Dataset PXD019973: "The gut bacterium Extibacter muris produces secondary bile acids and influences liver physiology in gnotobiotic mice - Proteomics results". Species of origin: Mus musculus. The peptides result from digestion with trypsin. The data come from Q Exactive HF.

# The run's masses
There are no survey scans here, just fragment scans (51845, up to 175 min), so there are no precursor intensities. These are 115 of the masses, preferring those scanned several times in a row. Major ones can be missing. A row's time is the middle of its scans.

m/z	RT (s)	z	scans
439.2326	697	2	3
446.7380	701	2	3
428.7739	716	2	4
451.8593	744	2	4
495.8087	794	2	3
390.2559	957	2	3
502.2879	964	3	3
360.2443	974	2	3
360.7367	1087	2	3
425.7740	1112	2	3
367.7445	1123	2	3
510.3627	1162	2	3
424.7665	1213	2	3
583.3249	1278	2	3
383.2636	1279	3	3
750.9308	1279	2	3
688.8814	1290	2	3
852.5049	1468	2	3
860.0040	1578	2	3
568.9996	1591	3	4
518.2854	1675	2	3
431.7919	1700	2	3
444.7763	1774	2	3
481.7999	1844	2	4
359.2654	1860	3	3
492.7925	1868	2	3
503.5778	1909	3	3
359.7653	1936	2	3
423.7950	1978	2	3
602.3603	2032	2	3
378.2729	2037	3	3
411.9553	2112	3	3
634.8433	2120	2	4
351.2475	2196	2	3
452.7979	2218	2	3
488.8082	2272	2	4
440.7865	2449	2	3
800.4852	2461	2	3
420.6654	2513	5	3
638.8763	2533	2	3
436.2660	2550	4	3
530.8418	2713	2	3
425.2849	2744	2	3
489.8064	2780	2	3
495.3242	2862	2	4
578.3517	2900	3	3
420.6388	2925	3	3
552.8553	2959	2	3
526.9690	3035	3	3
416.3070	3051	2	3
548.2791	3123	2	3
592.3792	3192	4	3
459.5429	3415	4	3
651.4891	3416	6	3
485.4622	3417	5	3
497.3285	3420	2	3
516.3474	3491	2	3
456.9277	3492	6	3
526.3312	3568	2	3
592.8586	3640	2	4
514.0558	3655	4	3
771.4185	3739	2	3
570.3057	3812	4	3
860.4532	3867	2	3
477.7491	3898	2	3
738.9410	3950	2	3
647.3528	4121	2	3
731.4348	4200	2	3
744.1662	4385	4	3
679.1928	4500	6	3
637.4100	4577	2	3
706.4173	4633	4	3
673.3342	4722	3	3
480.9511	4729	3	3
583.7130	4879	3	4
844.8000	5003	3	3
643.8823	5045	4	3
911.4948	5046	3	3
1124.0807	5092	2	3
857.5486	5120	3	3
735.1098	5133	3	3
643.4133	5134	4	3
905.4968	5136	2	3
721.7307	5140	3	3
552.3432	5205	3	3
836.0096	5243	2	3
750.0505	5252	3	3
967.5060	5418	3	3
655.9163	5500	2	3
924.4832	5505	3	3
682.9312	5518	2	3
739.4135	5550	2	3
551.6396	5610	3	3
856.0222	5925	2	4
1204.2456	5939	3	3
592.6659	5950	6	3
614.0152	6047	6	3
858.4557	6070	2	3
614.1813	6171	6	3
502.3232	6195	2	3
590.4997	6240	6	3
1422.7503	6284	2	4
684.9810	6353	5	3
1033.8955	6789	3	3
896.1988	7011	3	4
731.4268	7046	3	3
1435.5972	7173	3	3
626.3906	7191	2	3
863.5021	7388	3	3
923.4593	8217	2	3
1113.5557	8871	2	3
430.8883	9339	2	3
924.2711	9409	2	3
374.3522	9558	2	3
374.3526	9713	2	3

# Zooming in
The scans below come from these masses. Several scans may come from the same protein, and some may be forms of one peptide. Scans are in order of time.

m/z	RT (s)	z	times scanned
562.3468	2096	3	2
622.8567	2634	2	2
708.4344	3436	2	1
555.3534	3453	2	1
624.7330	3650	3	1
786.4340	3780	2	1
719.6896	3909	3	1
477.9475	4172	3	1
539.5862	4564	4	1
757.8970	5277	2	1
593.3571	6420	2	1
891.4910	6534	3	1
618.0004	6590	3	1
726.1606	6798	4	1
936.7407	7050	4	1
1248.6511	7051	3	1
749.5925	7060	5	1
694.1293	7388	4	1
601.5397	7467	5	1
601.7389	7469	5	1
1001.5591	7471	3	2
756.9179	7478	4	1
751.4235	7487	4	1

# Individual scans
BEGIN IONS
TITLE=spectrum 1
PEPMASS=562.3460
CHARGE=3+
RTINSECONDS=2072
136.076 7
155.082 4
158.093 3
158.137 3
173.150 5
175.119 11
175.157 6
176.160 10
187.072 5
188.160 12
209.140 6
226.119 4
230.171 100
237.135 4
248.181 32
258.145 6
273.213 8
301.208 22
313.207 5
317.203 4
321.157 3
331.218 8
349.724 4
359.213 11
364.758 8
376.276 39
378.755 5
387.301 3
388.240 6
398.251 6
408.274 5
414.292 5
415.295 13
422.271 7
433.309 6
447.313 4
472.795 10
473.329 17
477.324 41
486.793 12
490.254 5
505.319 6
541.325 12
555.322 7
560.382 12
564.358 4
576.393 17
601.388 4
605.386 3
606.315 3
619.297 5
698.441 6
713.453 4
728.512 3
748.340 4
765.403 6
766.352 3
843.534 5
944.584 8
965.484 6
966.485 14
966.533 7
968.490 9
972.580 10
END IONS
Matched peaks:
ion	m/z
y1	376.276
y3	576.393
y4	713.453
b6	972.580
b6 2+	486.793
b7 2+	555.322
a1	317.203
a6	944.584
whole tag	230.171
Putative peptide: [+229.1629]-DTTRRLHSLK[+229.1629] - 35%; else anything else - 65%

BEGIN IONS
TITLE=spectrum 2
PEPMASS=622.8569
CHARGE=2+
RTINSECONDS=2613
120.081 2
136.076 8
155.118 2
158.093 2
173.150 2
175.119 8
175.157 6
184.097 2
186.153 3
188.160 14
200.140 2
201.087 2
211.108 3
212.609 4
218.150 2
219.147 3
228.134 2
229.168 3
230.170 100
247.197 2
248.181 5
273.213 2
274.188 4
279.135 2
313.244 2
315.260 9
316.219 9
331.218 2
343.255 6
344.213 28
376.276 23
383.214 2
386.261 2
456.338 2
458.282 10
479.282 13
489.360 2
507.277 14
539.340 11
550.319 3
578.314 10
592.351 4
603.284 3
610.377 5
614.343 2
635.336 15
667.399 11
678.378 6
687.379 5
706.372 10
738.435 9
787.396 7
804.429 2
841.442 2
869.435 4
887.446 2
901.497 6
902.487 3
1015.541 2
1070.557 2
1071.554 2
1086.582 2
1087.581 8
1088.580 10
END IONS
Matched peaks:
ion	m/z
y1	376.276
y2	539.340
y3	610.377
y4	667.399
y5	738.435
y6	901.497
b1	344.213
b2	507.277
b3	578.314
b4	635.336
b5	706.372
b6	869.435
a1	316.219
a2	479.282
a3	550.319
a5	678.378
a6	841.442
prec-NH3 2+	614.343
immonium Y	136.076
whole tag	230.170
Putative peptide: [+229.1629]-NYAGAYK[+229.1629] - 99%

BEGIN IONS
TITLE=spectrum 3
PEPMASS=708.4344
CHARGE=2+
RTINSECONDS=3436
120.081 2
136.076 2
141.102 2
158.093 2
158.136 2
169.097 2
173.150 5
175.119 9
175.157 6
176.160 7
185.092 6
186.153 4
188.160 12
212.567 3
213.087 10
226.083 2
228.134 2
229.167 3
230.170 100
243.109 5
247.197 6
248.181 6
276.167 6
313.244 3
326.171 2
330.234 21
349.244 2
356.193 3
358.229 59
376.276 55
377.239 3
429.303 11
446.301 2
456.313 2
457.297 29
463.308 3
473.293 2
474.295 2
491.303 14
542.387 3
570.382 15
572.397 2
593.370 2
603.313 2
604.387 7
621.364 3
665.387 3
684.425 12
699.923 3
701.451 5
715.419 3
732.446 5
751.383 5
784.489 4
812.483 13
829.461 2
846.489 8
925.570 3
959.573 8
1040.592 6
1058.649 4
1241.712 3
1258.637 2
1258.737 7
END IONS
Matched peaks:
ion	m/z
y1	376.276
y2	491.303
y3	604.387
y4	732.446
y5	846.489
y6	959.573
y7	1058.649
b1	358.229
b2	457.297
b3	570.382
b4	684.425
b5	812.483
b6	925.570
b7	1040.592
y2-H2O	473.293
y4-NH3	715.419
y5-NH3	829.461
a1	330.234
a2	429.303
a3	542.387
a5	784.489
prec-NH3 2+	699.923
internal LN	228.134
internal NQ	243.109
internal LNQ	356.193
whole tag	230.170
Putative peptide: [+229.1629]-QVLNQIDK[+229.1629] - 99%

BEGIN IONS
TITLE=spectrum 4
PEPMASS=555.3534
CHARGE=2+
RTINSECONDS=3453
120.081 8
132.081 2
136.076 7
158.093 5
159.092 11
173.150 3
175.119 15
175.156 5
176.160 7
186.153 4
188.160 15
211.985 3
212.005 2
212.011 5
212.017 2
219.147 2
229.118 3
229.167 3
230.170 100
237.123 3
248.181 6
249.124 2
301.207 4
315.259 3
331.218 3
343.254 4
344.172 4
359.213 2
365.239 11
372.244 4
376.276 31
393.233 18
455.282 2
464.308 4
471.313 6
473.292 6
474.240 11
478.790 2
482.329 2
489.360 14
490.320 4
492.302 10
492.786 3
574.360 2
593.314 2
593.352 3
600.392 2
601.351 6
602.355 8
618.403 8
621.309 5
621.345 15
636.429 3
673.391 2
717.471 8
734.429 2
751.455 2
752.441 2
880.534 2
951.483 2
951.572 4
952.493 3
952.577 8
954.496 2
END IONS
Matched peaks:
ion	m/z
y1	376.276
y2	489.360
y4	717.471
b3	393.233
b5	621.345
b6	734.429
a3	365.239
a5	593.352
whole tag	230.170
Putative peptide: HVRDLLK[+229.1629] - 65%; else anything else - 35%

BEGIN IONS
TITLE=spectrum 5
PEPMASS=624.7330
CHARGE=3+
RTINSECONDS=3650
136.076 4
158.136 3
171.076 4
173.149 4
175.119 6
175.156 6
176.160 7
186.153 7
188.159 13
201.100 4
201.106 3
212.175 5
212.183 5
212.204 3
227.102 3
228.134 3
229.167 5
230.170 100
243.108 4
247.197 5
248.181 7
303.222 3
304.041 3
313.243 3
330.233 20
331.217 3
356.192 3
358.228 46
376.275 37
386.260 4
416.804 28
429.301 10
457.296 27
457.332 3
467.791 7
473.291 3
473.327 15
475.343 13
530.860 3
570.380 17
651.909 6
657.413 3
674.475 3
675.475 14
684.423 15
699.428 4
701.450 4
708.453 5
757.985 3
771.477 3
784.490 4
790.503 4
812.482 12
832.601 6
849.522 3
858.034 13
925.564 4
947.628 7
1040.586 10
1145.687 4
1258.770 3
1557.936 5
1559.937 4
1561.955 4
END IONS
Against scan 3, this peptide measures about 456.32 Da heavier. The peaks in common include scan 3's b1, b2, b3, b4, b5, b6, b7 and y1. Shifted by that mass: scan 3's y2 to 947.628 (y4 here).
Matched peaks:
ion	m/z
y1	376.275
y2	475.343
y3	832.601
y3 2+	416.804
y4	947.628
y5 2+	530.860
y7 2+	651.909
y8 2+	708.453
y9 2+	757.985
b1	358.228
b2	457.296
b3	570.380
b4	684.423
b5	812.482
b6	925.564
b7	1040.586
b8 2+	699.428
y2-H2O	457.332
a1	330.233
a2	429.301
a5	784.490
internal LN	228.134
internal NQ	243.108
internal LNQ	356.192
internal DK[+229.1629]	473.291
whole tag	230.170
Putative peptide: [+229.1629]-QVLNQIDK[+229.1629]VK[+229.1629] - 99%

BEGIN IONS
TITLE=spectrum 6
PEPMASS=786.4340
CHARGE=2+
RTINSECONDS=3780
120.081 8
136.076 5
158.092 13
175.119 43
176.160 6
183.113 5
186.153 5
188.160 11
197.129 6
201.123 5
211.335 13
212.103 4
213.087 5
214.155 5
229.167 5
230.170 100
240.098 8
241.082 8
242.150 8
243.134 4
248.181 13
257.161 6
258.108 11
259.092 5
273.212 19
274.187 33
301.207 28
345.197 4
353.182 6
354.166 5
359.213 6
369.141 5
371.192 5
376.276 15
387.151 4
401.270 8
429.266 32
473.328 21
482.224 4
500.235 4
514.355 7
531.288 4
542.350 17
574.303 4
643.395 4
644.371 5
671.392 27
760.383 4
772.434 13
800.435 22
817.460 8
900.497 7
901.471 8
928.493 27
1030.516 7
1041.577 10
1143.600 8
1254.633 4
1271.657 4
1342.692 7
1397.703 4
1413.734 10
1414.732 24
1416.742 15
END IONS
Matched peaks:
ion	m/z
y1	175.119
y2	274.187
y4	531.288
y5	644.371
y6	772.434
y7	901.471
y8	1030.516
y9	1143.600
y10	1271.657
b1	301.207
b2	429.266
b3	542.350
b4	671.392
b5	800.435
b6	928.493
b7	1041.577
y1-NH3	158.092
y2-NH3	257.161
y10-NH3	1254.633
a1	273.212
a2	401.270
a3	514.355
a4	643.395
a6	900.497
internal QL-CO	214.155
internal EQ-H2O	240.098
internal EE-H2O	241.082
internal QL	242.150
internal LE	243.134
internal EQ	258.108
internal EE	259.092
internal QLE-H2O	353.182
internal EEQ-H2O	369.141
internal QLE	371.192
internal EEQ	387.151
internal QLEE	500.235
whole tag	230.170
Putative peptide: [+229.1629]-AQLEEQLQEVR - 99%

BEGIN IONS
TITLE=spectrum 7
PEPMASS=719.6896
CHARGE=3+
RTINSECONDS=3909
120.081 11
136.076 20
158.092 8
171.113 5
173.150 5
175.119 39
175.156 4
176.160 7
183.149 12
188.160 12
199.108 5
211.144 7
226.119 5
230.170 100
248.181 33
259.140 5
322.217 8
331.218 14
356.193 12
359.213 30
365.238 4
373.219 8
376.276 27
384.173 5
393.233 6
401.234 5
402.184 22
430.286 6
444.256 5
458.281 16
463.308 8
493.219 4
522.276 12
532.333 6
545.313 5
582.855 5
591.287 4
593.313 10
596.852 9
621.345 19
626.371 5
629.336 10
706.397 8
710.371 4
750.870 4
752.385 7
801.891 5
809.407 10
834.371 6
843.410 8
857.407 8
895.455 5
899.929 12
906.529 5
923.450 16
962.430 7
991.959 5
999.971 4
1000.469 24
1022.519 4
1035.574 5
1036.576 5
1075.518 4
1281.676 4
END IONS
Matched peaks:
ion	m/z
y1	175.119
y3	373.219
y4	444.256
y6	629.336
y17 2+	899.929
b1	359.213
b2	458.281
b3	621.345
b4	752.385
b5	809.407
b6	923.450
b7	1022.519
y1-NH3	158.092
y2-NH3	259.140
y3-NH3	356.193
a1	331.218
a2	430.286
a6	895.455
internal MGNV	402.184
immonium Y	136.076
whole tag	230.170
Putative peptide: [+229.1629]-EVYMGNVIQGGEGQAPTR with a sodium ion in place of a proton (+21.982 Da); the site is not settled - 90%

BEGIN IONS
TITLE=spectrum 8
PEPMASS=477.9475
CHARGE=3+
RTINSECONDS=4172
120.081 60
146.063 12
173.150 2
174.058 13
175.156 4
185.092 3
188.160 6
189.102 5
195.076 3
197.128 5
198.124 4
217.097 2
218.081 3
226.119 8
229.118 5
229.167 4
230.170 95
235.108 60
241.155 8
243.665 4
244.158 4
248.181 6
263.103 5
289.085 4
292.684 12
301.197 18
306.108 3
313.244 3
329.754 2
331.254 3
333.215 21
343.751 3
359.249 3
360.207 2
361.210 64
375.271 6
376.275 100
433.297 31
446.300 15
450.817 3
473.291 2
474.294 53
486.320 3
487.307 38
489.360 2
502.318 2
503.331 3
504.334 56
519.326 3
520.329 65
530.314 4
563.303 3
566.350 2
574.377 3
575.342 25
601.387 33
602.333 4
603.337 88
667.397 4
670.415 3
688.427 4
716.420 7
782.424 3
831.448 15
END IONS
Matched peaks:
ion	m/z
y1	376.275
y2	504.334
y3	601.387
y3 2+	301.197
b1	361.210
b2	474.294
b3	603.337
b4	716.420
b5	831.448
y1-NH3	359.249
y2-H2O	486.320
y2-NH3	487.307
y2-NH3 2+	244.158
y3-NH3 2+	292.684
a1	333.215
a2	446.300
a3	575.342
a4	688.427
internal PQ-CO	198.124
internal PQ	226.119
internal ID	229.118
whole tag	230.170
Putative peptide: [+229.1629]-MLEIDPQK[+229.1629] - 99%

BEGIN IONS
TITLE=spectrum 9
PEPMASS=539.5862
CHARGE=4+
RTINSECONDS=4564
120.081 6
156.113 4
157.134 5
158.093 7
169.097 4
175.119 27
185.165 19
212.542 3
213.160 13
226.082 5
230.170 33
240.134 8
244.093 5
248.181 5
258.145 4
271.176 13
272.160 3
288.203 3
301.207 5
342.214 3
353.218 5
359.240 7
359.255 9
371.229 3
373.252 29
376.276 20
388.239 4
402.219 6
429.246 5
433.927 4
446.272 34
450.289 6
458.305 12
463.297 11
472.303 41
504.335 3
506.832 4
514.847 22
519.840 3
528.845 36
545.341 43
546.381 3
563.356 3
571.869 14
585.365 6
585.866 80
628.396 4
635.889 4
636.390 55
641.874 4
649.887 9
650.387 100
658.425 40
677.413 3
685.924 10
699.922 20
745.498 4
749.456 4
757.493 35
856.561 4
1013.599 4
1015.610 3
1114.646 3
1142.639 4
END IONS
Matched peaks:
ion	m/z
y1	175.119
y2	288.203
y3	359.240
y4	446.272
y5	545.341
y6	658.425
y7	757.493
y8	856.561
b1	301.207
b2	388.239
b3	745.498
b3 2+	373.252
b5 2+	472.303
b6 2+	528.845
b7 2+	585.866
b8 2+	650.387
b9 2+	699.922
b10 2+	749.456
y1-NH3	158.093
y2-NH3	271.176
y3-NH3	342.214
y4-NH3	429.246
b5-H2O 2+	463.297
b6-H2O 2+	519.840
b8-NH3 2+	641.874
internal VI-CO	185.165
internal VI	213.160
internal NE-H2O	226.082
internal VSA-H2O	240.134
internal NE	244.093
internal VSA	258.145
internal SAI	272.160
internal IVSA	371.229
whole tag	230.170
Putative peptide: [+229.1629]-ASK[+229.1629]PTLNEVVIVSAIR - 99%

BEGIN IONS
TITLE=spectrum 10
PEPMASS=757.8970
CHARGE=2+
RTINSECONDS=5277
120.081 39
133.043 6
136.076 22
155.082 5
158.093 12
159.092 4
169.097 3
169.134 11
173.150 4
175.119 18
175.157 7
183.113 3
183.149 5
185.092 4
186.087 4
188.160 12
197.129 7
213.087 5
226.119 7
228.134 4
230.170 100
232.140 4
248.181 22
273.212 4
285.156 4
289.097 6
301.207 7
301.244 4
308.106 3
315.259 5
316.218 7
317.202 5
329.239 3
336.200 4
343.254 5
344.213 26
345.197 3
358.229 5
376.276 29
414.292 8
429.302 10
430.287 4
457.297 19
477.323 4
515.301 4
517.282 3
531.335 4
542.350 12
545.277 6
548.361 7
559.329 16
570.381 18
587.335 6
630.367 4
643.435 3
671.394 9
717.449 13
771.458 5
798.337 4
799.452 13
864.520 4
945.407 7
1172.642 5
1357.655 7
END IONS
Matched peaks:
ion	m/z
y1	175.119
y2	232.140
y6	798.337
y7	945.407
b1	344.213
b2	457.297
b3	570.381
b4	717.449
b5	864.520
y1-NH3	158.093
a1	316.218
a2	429.302
immonium F	120.081
immonium C(cam)	133.043
whole tag	230.170
Putative peptide: [+229.1629]-NLIFFC[+57.0215]QMGR - 99%

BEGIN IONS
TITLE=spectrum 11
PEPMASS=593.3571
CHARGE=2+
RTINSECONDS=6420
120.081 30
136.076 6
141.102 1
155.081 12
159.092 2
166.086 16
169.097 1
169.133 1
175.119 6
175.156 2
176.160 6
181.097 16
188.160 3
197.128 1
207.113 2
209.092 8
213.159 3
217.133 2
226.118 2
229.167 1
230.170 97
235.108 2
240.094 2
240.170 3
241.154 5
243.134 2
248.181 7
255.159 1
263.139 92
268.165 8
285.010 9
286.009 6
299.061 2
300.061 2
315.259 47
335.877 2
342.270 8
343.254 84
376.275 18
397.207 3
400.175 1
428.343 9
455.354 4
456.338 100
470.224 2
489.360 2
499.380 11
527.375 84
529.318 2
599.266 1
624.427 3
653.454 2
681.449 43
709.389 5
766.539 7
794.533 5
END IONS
Matched peaks:
ion	m/z
y1	166.086
y2	263.139
b1	343.254
b2	456.338
b3	527.375
b4	624.427
b5	681.449
b6	794.533
a1	315.259
a2	428.343
a3	499.380
a5	653.454
a6	766.539
internal AP-CO	141.102
internal PG	155.081
internal AP	169.097
internal APG	226.118
internal IE	243.134
internal PGI	268.165
internal PGIE	397.207
immonium F	120.081
whole tag	230.170
Putative peptide: [+229.1629]-ILAPGIEPF - 99%

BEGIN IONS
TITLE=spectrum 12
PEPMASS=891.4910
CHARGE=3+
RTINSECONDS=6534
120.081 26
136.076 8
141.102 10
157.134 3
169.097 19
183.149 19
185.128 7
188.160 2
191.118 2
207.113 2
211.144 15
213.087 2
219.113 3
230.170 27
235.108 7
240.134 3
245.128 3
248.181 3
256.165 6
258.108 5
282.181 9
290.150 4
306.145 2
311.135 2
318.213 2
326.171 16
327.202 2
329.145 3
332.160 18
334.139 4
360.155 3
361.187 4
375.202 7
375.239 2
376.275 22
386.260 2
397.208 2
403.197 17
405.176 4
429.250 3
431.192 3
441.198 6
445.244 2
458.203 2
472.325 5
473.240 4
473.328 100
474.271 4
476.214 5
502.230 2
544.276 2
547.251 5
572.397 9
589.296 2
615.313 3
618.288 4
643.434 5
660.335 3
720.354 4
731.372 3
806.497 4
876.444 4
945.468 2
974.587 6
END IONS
Matched peaks:
ion	m/z
y1	376.275
y2	473.328
y3	572.397
y4	643.434
y5	806.497
y7	974.587
b2	185.128
b3	256.165
b5	474.271
b6	589.296
b7	660.335
b8	731.372
b10	945.468
a2	157.134
internal AP-CO	141.102
internal AP	169.097
internal PI-CO	183.149
internal AF-CO	191.118
internal AY-CO	207.113
internal PI	211.144
internal DP	213.087
internal AF	219.113
internal AY	235.108
internal APA	240.134
internal FP	245.128
internal ADA	258.108
internal PLA	282.181
internal AAF	290.150
internal AYA	306.145
internal DPI	326.171
internal ADAA	329.145
internal PAY	332.160
internal FAD	334.139
internal DFP	360.155
internal AAFA	361.187
internal APAY	403.197
internal AFAD	405.176
internal FPLA	429.250
internal DPID	441.198
internal PIDF	473.240
immonium F	120.081
immonium Y	136.076
whole tag	230.170
Putative peptide: IAAFADAAVDPIDFPLAPAYAVPK[+229.1629] - 99%

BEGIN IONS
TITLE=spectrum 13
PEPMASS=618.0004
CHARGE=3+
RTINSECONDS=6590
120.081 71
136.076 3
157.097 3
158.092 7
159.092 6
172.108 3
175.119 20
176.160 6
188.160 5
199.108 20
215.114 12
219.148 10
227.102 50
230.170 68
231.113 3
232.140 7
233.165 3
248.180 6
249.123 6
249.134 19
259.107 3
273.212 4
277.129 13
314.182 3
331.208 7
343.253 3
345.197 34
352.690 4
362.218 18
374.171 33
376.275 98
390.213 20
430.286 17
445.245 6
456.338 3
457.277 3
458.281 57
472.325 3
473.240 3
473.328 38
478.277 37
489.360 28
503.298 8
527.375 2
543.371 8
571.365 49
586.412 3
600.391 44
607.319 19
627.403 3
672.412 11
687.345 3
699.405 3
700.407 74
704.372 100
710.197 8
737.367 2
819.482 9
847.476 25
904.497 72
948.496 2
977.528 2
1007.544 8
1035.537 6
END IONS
Matched peaks:
ion	m/z
y1	175.119
y2	232.140
y3	331.208
y4	478.277
y5	607.319
y6	704.372
y6 2+	352.690
y8	948.496
b1	345.197
b2	458.281
b3	571.365
b4	700.407
b5	847.476
b6	904.497
b7	1035.537
y1-NH3	158.092
y2-NH3	215.114
y3-NH3	314.182
y6-NH3	687.345
a2	430.286
a3	543.371
a4	672.412
a5	819.482
a7	1007.544
internal VG	157.097
internal PE-CO	199.108
internal PE	227.102
internal PEF	374.171
internal PEFV	473.240
immonium F	120.081
whole tag	230.170
Putative peptide: [+229.1629]-DLIEFGMIPEFVGR - 99%

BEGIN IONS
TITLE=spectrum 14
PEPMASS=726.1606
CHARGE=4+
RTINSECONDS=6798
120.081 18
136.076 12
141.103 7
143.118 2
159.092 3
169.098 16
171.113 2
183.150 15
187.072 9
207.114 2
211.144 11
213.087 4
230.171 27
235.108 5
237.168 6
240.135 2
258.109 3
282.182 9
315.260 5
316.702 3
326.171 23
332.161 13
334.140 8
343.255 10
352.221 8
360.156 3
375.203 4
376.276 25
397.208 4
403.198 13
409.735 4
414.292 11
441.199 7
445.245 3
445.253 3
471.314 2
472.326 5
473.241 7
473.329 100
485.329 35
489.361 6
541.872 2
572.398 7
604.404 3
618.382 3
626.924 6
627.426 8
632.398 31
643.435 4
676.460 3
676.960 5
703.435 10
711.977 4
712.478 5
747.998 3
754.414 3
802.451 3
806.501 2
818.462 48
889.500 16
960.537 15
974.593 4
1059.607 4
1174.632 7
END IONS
Compared with scan 12, this peptide measures about 229.16 Da heavier. Shared peaks include that scan's y1, y2, y3, y4, y5 and y7. Shifted by that mass: scan 12's b2 to 414.292, b3 to 485.329, b5 to 703.435, b6 to 818.462, b7 to 889.500.
Matched peaks:
ion	m/z
y1	376.276
y2	473.329
y2 2+	237.168
y3	572.398
y4	643.435
y5	806.501
y7	974.593
b1	343.255
b2	414.292
b3	485.329
b4	632.398
b5	703.435
b6	818.462
b7	889.500
b8	960.537
b9	1059.607
b10	1174.632
a1	315.260
a4	604.404
internal AP-CO	141.103
internal AV-CO	143.118
internal AP	169.098
internal AV	171.113
internal PI-CO	183.150
internal AD	187.072
internal AY-CO	207.114
internal PI	211.144
internal DP	213.087
internal AY	235.108
internal APA	240.135
internal ADA	258.109
internal PLA	282.182
internal DPI	326.171
internal PAY	332.161
internal FAD	334.140
internal DFP	360.156
internal APAY	403.198
internal DPID	441.199
internal PIDF	473.241
immonium F	120.081
immonium Y	136.076
whole tag	230.171
Putative peptide: [+229.1629]-IAAFADAAVDPIDFPLAPAYAVPK[+229.1629] - 99%

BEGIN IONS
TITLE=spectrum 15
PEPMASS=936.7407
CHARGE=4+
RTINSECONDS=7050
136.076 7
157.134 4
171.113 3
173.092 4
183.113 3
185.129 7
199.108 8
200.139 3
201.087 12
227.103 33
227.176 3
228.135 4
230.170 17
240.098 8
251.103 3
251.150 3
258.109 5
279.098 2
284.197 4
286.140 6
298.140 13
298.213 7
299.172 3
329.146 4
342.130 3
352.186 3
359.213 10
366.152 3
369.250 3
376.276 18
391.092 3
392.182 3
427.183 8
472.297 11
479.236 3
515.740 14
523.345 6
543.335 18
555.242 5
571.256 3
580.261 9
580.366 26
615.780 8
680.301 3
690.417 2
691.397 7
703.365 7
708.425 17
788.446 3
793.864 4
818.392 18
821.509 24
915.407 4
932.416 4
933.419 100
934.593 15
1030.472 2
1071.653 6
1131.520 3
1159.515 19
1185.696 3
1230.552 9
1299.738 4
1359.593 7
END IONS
Matched peaks:
ion	m/z
y1	376.276
y2	523.345
y3	580.366
y4	708.425
y5	821.509
y6	934.593
y7	1071.653
y8	1185.696
y9	1299.738
y11 2+	788.446
b1	359.213
b2	472.297
b3	543.335
b4	703.365
b5	818.392
b6	933.419
b7	1030.472
b8	1159.515
b9	1230.552
b10	1359.593
y4-H2O	690.417
y4-NH3	691.397
b6-H2O	915.407
a8	1131.520
internal LA-CO	157.134
internal VA	171.113
internal EA-CO	173.092
internal LA	185.129
internal PE-CO	199.108
internal QV-CO	200.139
internal EA	201.087
internal PE	227.103
internal LL	227.176
internal QV	228.135
internal EQ-H2O	240.098
internal DY-CO	251.103
internal HL	251.150
internal EQ	258.109
internal DY	279.098
internal VAL	284.197
internal AVD	286.140
internal PEA	298.140
internal ALL	298.213
internal QVA	299.172
internal AEQ	329.146
internal DPE	342.130
internal NNH	366.152
internal ALLA	369.250
internal C[+57.0215]DD	391.092
internal DYL	392.182
internal PEAE	427.183
internal LNNH	479.236
internal PEAEQ	555.242
immonium Y	136.076
whole tag	230.170
Putative peptide: [+229.1629]-ELAC[+57.0215]DDPEAEQVALLAVDYLNNHLLQGFK[+229.1629] - 99%

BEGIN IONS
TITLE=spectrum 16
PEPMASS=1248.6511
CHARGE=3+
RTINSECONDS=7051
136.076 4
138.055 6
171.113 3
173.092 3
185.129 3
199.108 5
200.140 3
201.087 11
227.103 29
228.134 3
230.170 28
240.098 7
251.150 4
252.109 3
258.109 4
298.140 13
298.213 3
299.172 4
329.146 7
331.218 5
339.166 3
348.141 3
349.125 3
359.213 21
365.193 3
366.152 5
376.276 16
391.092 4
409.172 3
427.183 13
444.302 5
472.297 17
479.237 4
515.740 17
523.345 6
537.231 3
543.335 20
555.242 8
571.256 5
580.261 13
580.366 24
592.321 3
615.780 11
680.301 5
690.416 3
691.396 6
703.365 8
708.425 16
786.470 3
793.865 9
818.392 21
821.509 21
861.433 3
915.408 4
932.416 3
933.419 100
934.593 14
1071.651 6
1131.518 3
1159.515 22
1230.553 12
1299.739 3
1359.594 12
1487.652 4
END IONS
The same neutral mass as scan 15, in a different charge state and at about the same time. The peaks in common include that scan's y1, y2, y3, y4, y5, y6, y7 and y9.
Matched peaks:
ion	m/z
y1	376.276
y2	523.345
y3	580.366
y4	708.425
y5	821.509
y6	934.593
y7	1071.651
y9	1299.739
b1	359.213
b2	472.297
b3	543.335
b4	703.365
b5	818.392
b6	933.419
b8	1159.515
b9	1230.553
b10	1359.594
b11	1487.652
y4-H2O	690.416
y4-NH3	691.396
b6-H2O	915.408
a1	331.218
a2	444.302
a8	1131.518
internal VA	171.113
internal EA-CO	173.092
internal LA	185.129
internal PE-CO	199.108
internal QV-CO	200.140
internal EA	201.087
internal PE	227.103
internal QV	228.134
internal EQ-H2O	240.098
internal HL	251.150
internal NH	252.109
internal EQ	258.109
internal PEA	298.140
internal ALL	298.213
internal QVA	299.172
internal AEQ	329.146
internal NHL	365.193
internal NNH	366.152
internal C[+57.0215]DD	391.092
internal PEAE	427.183
internal LNNH	479.237
internal PEAEQ	555.242
immonium Y	136.076
whole tag	230.170
Putative peptide: [+229.1629]-ELAC[+57.0215]DDPEAEQVALLAVDYLNNHLLQGFK[+229.1629] - 99%

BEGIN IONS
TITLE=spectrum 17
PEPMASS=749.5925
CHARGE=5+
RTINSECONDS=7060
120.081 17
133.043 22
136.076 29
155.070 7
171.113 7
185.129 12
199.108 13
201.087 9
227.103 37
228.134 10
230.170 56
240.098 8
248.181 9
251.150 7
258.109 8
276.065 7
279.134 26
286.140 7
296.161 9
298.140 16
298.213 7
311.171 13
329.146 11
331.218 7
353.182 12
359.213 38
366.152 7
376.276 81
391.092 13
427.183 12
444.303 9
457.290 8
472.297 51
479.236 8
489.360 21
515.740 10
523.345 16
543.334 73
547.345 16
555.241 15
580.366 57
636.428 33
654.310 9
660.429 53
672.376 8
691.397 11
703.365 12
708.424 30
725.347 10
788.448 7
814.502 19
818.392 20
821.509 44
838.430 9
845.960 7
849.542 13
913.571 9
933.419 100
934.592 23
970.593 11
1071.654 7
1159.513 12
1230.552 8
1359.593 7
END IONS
The same neutral mass as scan 16, at another charge and at about the same time. The peaks in common include scan 16's b10, y1, y2, y3, y4, y5, y6 and y7.
Matched peaks:
ion	m/z
y1	376.276
y2	523.345
y3	580.366
y4	708.424
y5	821.509
y6	934.592
y7	1071.654
y11 2+	788.448
y12 2+	845.960
b1	359.213
b2	472.297
b3	543.334
b4	703.365
b5	818.392
b6	933.419
b8	1159.513
b9	1230.552
b10	1359.593
y4-NH3	691.397
a1	331.218
a2	444.303
internal VA	171.113
internal LA	185.129
internal PE-CO	199.108
internal EA	201.087
internal PE	227.103
internal QV	228.134
internal EQ-H2O	240.098
internal HL	251.150
internal EQ	258.109
internal C[+57.0215]D	276.065
internal AVD	286.140
internal PEA	298.140
internal ALL	298.213
internal AEQ	329.146
internal NNH	366.152
internal C[+57.0215]DD	391.092
internal PEAE	427.183
internal LNNH	479.236
internal PEAEQ	555.241
internal PEAEQV	654.310
immonium F	120.081
immonium C(cam)	133.043
immonium Y	136.076
whole tag	230.170
Putative peptide: [+229.1629]-ELAC[+57.0215]DDPEAEQVALLAVDYLNNHLLQGFK[+229.1629] - 99%

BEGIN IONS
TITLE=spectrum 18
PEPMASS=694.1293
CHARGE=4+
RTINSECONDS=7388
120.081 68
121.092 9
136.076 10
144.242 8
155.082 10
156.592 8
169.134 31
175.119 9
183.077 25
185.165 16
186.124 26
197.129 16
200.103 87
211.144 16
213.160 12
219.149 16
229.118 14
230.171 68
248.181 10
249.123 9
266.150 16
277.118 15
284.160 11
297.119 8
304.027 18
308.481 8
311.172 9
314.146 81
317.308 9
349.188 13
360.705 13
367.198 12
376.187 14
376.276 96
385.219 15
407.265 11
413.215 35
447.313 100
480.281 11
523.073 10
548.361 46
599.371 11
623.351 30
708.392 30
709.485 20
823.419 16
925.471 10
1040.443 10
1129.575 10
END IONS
Matched peaks:
ion	m/z
y1	376.276
y2	447.313
y3	548.361
y4	708.392
y5	823.419
b2	200.103
b3	314.146
b4	413.215
b6	623.351
b2-NH3	183.077
b3-NH3	297.119
a4	385.219
internal VP-CO	169.134
internal LV-CO	185.165
internal VP	197.129
internal PL	211.144
internal LV	213.160
internal VE	229.118
internal EF-CO	249.123
internal PVS-H2O	266.150
internal EF	277.118
internal PVS	284.160
internal NVP	311.172
internal VEF	376.187
internal VPLP	407.265
immonium F	120.081
whole tag	230.171
Putative peptide: AQNVPLPVSTLVEFVIAATDC[+57.0215]TAK[+229.1629] - 90%

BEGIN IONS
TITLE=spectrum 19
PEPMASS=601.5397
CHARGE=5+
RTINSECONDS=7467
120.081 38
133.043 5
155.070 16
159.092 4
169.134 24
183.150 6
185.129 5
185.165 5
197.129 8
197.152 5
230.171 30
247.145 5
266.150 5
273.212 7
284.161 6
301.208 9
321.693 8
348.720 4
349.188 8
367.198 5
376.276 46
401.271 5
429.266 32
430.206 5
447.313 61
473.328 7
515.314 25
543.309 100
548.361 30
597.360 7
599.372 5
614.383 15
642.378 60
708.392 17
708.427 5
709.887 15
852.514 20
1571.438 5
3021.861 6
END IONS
Matched peaks:
ion	m/z
y1	376.276
y2	447.313
y3	548.361
y4	708.392
b1	301.208
b2	429.266
b3	543.309
b4	642.378
b6	852.514
a1	273.212
a2	401.271
a3	515.314
a4	614.383
internal VP-CO	169.134
internal IA	185.129
internal VP	197.129
internal FV	247.145
internal PVS-H2O	266.150
internal PVS	284.161
internal PVSTLV	597.360
immonium F	120.081
immonium C(cam)	133.043
whole tag	230.171
Putative peptide: [+229.1629]-AQNVPLPVSTLVEFVIAATDC[+57.0215]TAK[+229.1629] selected as M+1 - 90%

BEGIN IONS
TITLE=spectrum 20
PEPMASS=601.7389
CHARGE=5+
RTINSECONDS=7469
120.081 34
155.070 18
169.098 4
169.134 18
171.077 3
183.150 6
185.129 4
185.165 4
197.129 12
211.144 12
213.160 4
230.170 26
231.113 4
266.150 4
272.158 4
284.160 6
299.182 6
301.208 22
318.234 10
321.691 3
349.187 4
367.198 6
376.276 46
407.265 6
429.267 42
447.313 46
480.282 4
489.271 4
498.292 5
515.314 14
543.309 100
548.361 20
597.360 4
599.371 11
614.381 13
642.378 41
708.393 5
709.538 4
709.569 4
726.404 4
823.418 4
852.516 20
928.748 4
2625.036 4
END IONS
Matched peaks:
ion	m/z
y1	376.276
y2	447.313
y3	548.361
y4	708.393
y5	823.418
b1	301.208
b2	429.267
b3	543.309
b4	642.378
b6	852.516
a3	515.314
a4	614.381
internal VP-CO	169.134
internal PL-CO	183.150
internal IA	185.129
internal LV-CO	185.165
internal VP	197.129
internal PL	211.144
internal LV	213.160
internal PVS-H2O	266.150
internal PVS	284.160
internal VPLP	407.265
internal LVEF	489.271
internal PVSTL	498.292
internal PVSTLV	597.360
immonium F	120.081
whole tag	230.170
Putative peptide: [+229.1629]-AQNVPLPVSTLVEFVIAATDC[+57.0215]TAK[+229.1629] selected as M+2 - 90%

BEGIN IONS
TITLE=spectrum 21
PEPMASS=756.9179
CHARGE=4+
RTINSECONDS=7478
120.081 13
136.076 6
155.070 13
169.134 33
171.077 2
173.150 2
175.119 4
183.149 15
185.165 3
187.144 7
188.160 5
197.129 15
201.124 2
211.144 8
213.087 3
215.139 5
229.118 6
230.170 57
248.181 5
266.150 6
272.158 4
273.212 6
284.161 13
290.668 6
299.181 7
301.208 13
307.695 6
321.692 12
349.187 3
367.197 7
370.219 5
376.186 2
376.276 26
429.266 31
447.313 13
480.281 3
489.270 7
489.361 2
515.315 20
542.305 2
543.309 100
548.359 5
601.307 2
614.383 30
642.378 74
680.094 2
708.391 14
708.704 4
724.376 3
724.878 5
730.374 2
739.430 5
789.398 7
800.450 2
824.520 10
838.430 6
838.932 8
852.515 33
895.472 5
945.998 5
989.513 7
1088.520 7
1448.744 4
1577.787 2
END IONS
Relative to scan 18, the neutral mass is about 251.15 Da heavier. The peaks in common include that scan's y1, y2, y3 and y4.
Matched peaks:
ion	m/z
y1	376.276
y2	447.313
y3	548.359
y4	708.391
y8	1088.520
y9 2+	601.307
y11 2+	724.376
y13 2+	838.430
b1	301.208
b2	429.266
b3	543.309
b4	642.378
b5	739.430
b6	852.515
a1	273.212
a3	515.315
a4	614.383
a6	824.520
internal VP-CO	169.134
internal PL-CO	183.149
internal TL-CO	187.144
internal VP	197.129
internal VE-CO	201.124
internal PL	211.144
internal TL	215.139
internal VE	229.118
internal PVS-H2O	266.150
internal PVS	284.161
internal VEF	376.186
internal LVEF	489.270
immonium F	120.081
whole tag	230.170
y13 2+ isotope	838.932
Putative peptide: [+229.1629]-AQNVPLPVSTLVEFVIAATDC[+57.0215]TAK[+229.1629], carrying a sodium ion in place of a proton (+21.982 Da) at an undetermined site - 90%

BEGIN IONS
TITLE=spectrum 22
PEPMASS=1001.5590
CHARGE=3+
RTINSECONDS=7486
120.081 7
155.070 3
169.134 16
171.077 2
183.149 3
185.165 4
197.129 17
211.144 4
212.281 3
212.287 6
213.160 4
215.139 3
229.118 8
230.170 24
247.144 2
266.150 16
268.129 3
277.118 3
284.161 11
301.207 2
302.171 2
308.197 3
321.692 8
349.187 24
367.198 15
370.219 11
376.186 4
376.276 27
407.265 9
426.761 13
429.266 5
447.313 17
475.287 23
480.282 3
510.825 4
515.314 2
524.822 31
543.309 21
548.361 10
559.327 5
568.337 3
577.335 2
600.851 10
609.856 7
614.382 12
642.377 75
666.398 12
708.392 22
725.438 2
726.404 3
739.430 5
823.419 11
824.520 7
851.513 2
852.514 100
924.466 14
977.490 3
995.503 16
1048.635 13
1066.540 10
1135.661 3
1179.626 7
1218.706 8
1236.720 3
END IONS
Relative to scan 18, the neutral mass is about 229.17 Da heavier. Recurring here: that scan's y1, y2, y3, y4 and y5. Moved by the same mass: that scan's b2 to 429.266, b3 to 543.309, b4 to 642.377, b6 to 852.514.
Matched peaks:
ion	m/z
y1	376.276
y2	447.313
y3	548.361
y4	708.392
y5	823.419
y6	924.466
y7	995.503
y8	1066.540
y9	1179.626
b1	301.207
b2	429.266
b3	543.309
b4	642.377
b5	739.430
b6	852.514
b8	1048.635
b9	1135.661
b10	1236.720
y7-H2O	977.490
b10-H2O	1218.706
a3	515.314
a4	614.382
a6	824.520
internal VP-CO	169.134
internal PL-CO	183.149
internal LV-CO	185.165
internal VP	197.129
internal PL	211.144
internal LV	213.160
internal TL	215.139
internal VE	229.118
internal FV	247.144
internal PVS-H2O	266.150
internal EF	277.118
internal PVS	284.161
internal STL	302.171
internal PLP	308.197
internal VEF	376.186
internal VPLP	407.265
immonium F	120.081
whole tag	230.170
Putative peptide: [+229.1629]-AQNVPLPVSTLVEFVIAATDC[+57.0215]TAK[+229.1629] - 99%

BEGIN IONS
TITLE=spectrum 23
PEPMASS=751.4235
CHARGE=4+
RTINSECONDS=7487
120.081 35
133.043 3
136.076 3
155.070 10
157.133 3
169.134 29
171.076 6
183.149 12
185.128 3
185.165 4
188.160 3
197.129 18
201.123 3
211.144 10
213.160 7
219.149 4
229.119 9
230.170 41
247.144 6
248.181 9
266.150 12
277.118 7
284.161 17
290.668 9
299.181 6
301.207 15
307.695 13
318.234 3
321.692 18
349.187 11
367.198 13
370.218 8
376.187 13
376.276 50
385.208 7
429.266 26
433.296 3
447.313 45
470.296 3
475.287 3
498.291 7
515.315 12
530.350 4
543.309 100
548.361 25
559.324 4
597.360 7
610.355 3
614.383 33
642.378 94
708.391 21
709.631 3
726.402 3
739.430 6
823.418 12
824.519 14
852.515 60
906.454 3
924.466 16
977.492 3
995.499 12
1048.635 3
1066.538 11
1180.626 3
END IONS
Same neutral mass as scan 22, in a different charge state and at about the same time. Recurring here: that scan's y1, y2, y3, y4, y5, y6, y7 and y8.
Matched peaks:
ion	m/z
y1	376.276
y2	447.313
y3	548.361
y4	708.391
y5	823.418
y6	924.466
y7	995.499
y8	1066.538
b1	301.207
b2	429.266
b3	543.309
b4	642.378
b5	739.430
b6	852.515
b8	1048.635
y3-H2O	530.350
y6-H2O	906.454
y7-H2O	977.492
a3	515.315
a4	614.383
a6	824.519
internal IA-CO	157.133
internal VP-CO	169.134
internal PL-CO	183.149
internal IA	185.128
internal LV-CO	185.165
internal VP	197.129
internal VE-CO	201.123
internal PL	211.144
internal LV	213.160
internal FV-CO	219.149
internal VE	229.119
internal FV	247.144
internal PVS-H2O	266.150
internal EF	277.118
internal PVS	284.161
internal VEF	376.187
internal PVST	385.208
internal PVSTL	498.291
internal PVSTLV	597.360
immonium F	120.081
immonium C(cam)	133.043
whole tag	230.170
Putative peptide: [+229.1629]-AQNVPLPVSTLVEFVIAATDC[+57.0215]TAK[+229.1629] - 99%

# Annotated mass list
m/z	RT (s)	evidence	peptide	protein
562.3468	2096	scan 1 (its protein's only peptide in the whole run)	[+229.1629]-DTTRRLHSLK[+229.1629] (only a guess)	Tasor2, if the peptide is right (rests on one peptide)
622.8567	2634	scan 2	[+229.1629]-NYAGAYK[+229.1629]	Tstd1
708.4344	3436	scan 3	[+229.1629]-QVLNQIDK[+229.1629]	Ahsg
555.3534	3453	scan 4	HVRDLLK[+229.1629] (uncertain)	Cluh, if the peptide is right
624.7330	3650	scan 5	[+229.1629]-QVLNQIDK[+229.1629]VK[+229.1629]	Ahsg
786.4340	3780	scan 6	[+229.1629]-AQLEEQLQEVR	Eps15
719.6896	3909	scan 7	[+229.1629]-EVYMGNVIQGGEGQAPTR with a sodium ion in place of a proton (+21.982 Da) (unlocalised)	Acat1
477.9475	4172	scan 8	[+229.1629]-MLEIDPQK[+229.1629]	Acat1
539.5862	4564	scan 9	[+229.1629]-ASK[+229.1629]PTLNEVVIVSAIR	Acat1
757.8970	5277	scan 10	[+229.1629]-NLIFFC[+57.0215]QMGR	Tstd1
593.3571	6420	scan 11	[+229.1629]-ILAPGIEPF	Cluh
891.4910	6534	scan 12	IAAFADAAVDPIDFPLAPAYAVPK[+229.1629]	Acat1
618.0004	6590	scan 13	[+229.1629]-DLIEFGMIPEFVGR	Clpx
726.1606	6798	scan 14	[+229.1629]-IAAFADAAVDPIDFPLAPAYAVPK[+229.1629]	Acat1
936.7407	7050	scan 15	[+229.1629]-ELAC[+57.0215]DDPEAEQVALLAVDYLNNHLLQGFK[+229.1629]	Ahsg
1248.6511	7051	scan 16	[+229.1629]-ELAC[+57.0215]DDPEAEQVALLAVDYLNNHLLQGFK[+229.1629]	Ahsg
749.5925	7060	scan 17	[+229.1629]-ELAC[+57.0215]DDPEAEQVALLAVDYLNNHLLQGFK[+229.1629]	Ahsg
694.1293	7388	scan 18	AQNVPLPVSTLVEFVIAATDC[+57.0215]TAK[+229.1629]	Ahsg
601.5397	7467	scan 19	[+229.1629]-AQNVPLPVSTLVEFVIAATDC[+57.0215]TAK[+229.1629] selected as M+1	Ahsg
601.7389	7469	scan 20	[+229.1629]-AQNVPLPVSTLVEFVIAATDC[+57.0215]TAK[+229.1629] selected as M+2	Ahsg
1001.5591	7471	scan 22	[+229.1629]-AQNVPLPVSTLVEFVIAATDC[+57.0215]TAK[+229.1629]	Ahsg
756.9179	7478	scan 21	[+229.1629]-AQNVPLPVSTLVEFVIAATDC[+57.0215]TAK[+229.1629] with a sodium ion in place of a proton (+21.982 Da); the site is not settled	Ahsg
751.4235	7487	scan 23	[+229.1629]-AQNVPLPVSTLVEFVIAATDC[+57.0215]TAK[+229.1629]	Ahsg

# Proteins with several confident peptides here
- Scans 2 and 10: 2 peptides of Thiosulfate sulfurtransferase (rhodanese)-like domain containing 1 (Tstd1, E9PY03). These scans cover residues 92-101 and 120-126 of its 133 residues.
- Scans 3, 5, 15, 16, 17, 18, 19, 20, 21, 22 and 23: 4 peptides of Alpha-2-HS-glycoprotein (Ahsg, P29699). These scans cover residues 29-67 and 188-211 of its 345 residues.
- Scans 7, 8, 9, 12 and 14: 4 peptides of Acetyl-CoA acetyltransferase, mitochondrial (Acat1, Q8QZT1). These scans cover residues 31-46, 85-102, 309-332 and 363-370 of its 424 residues.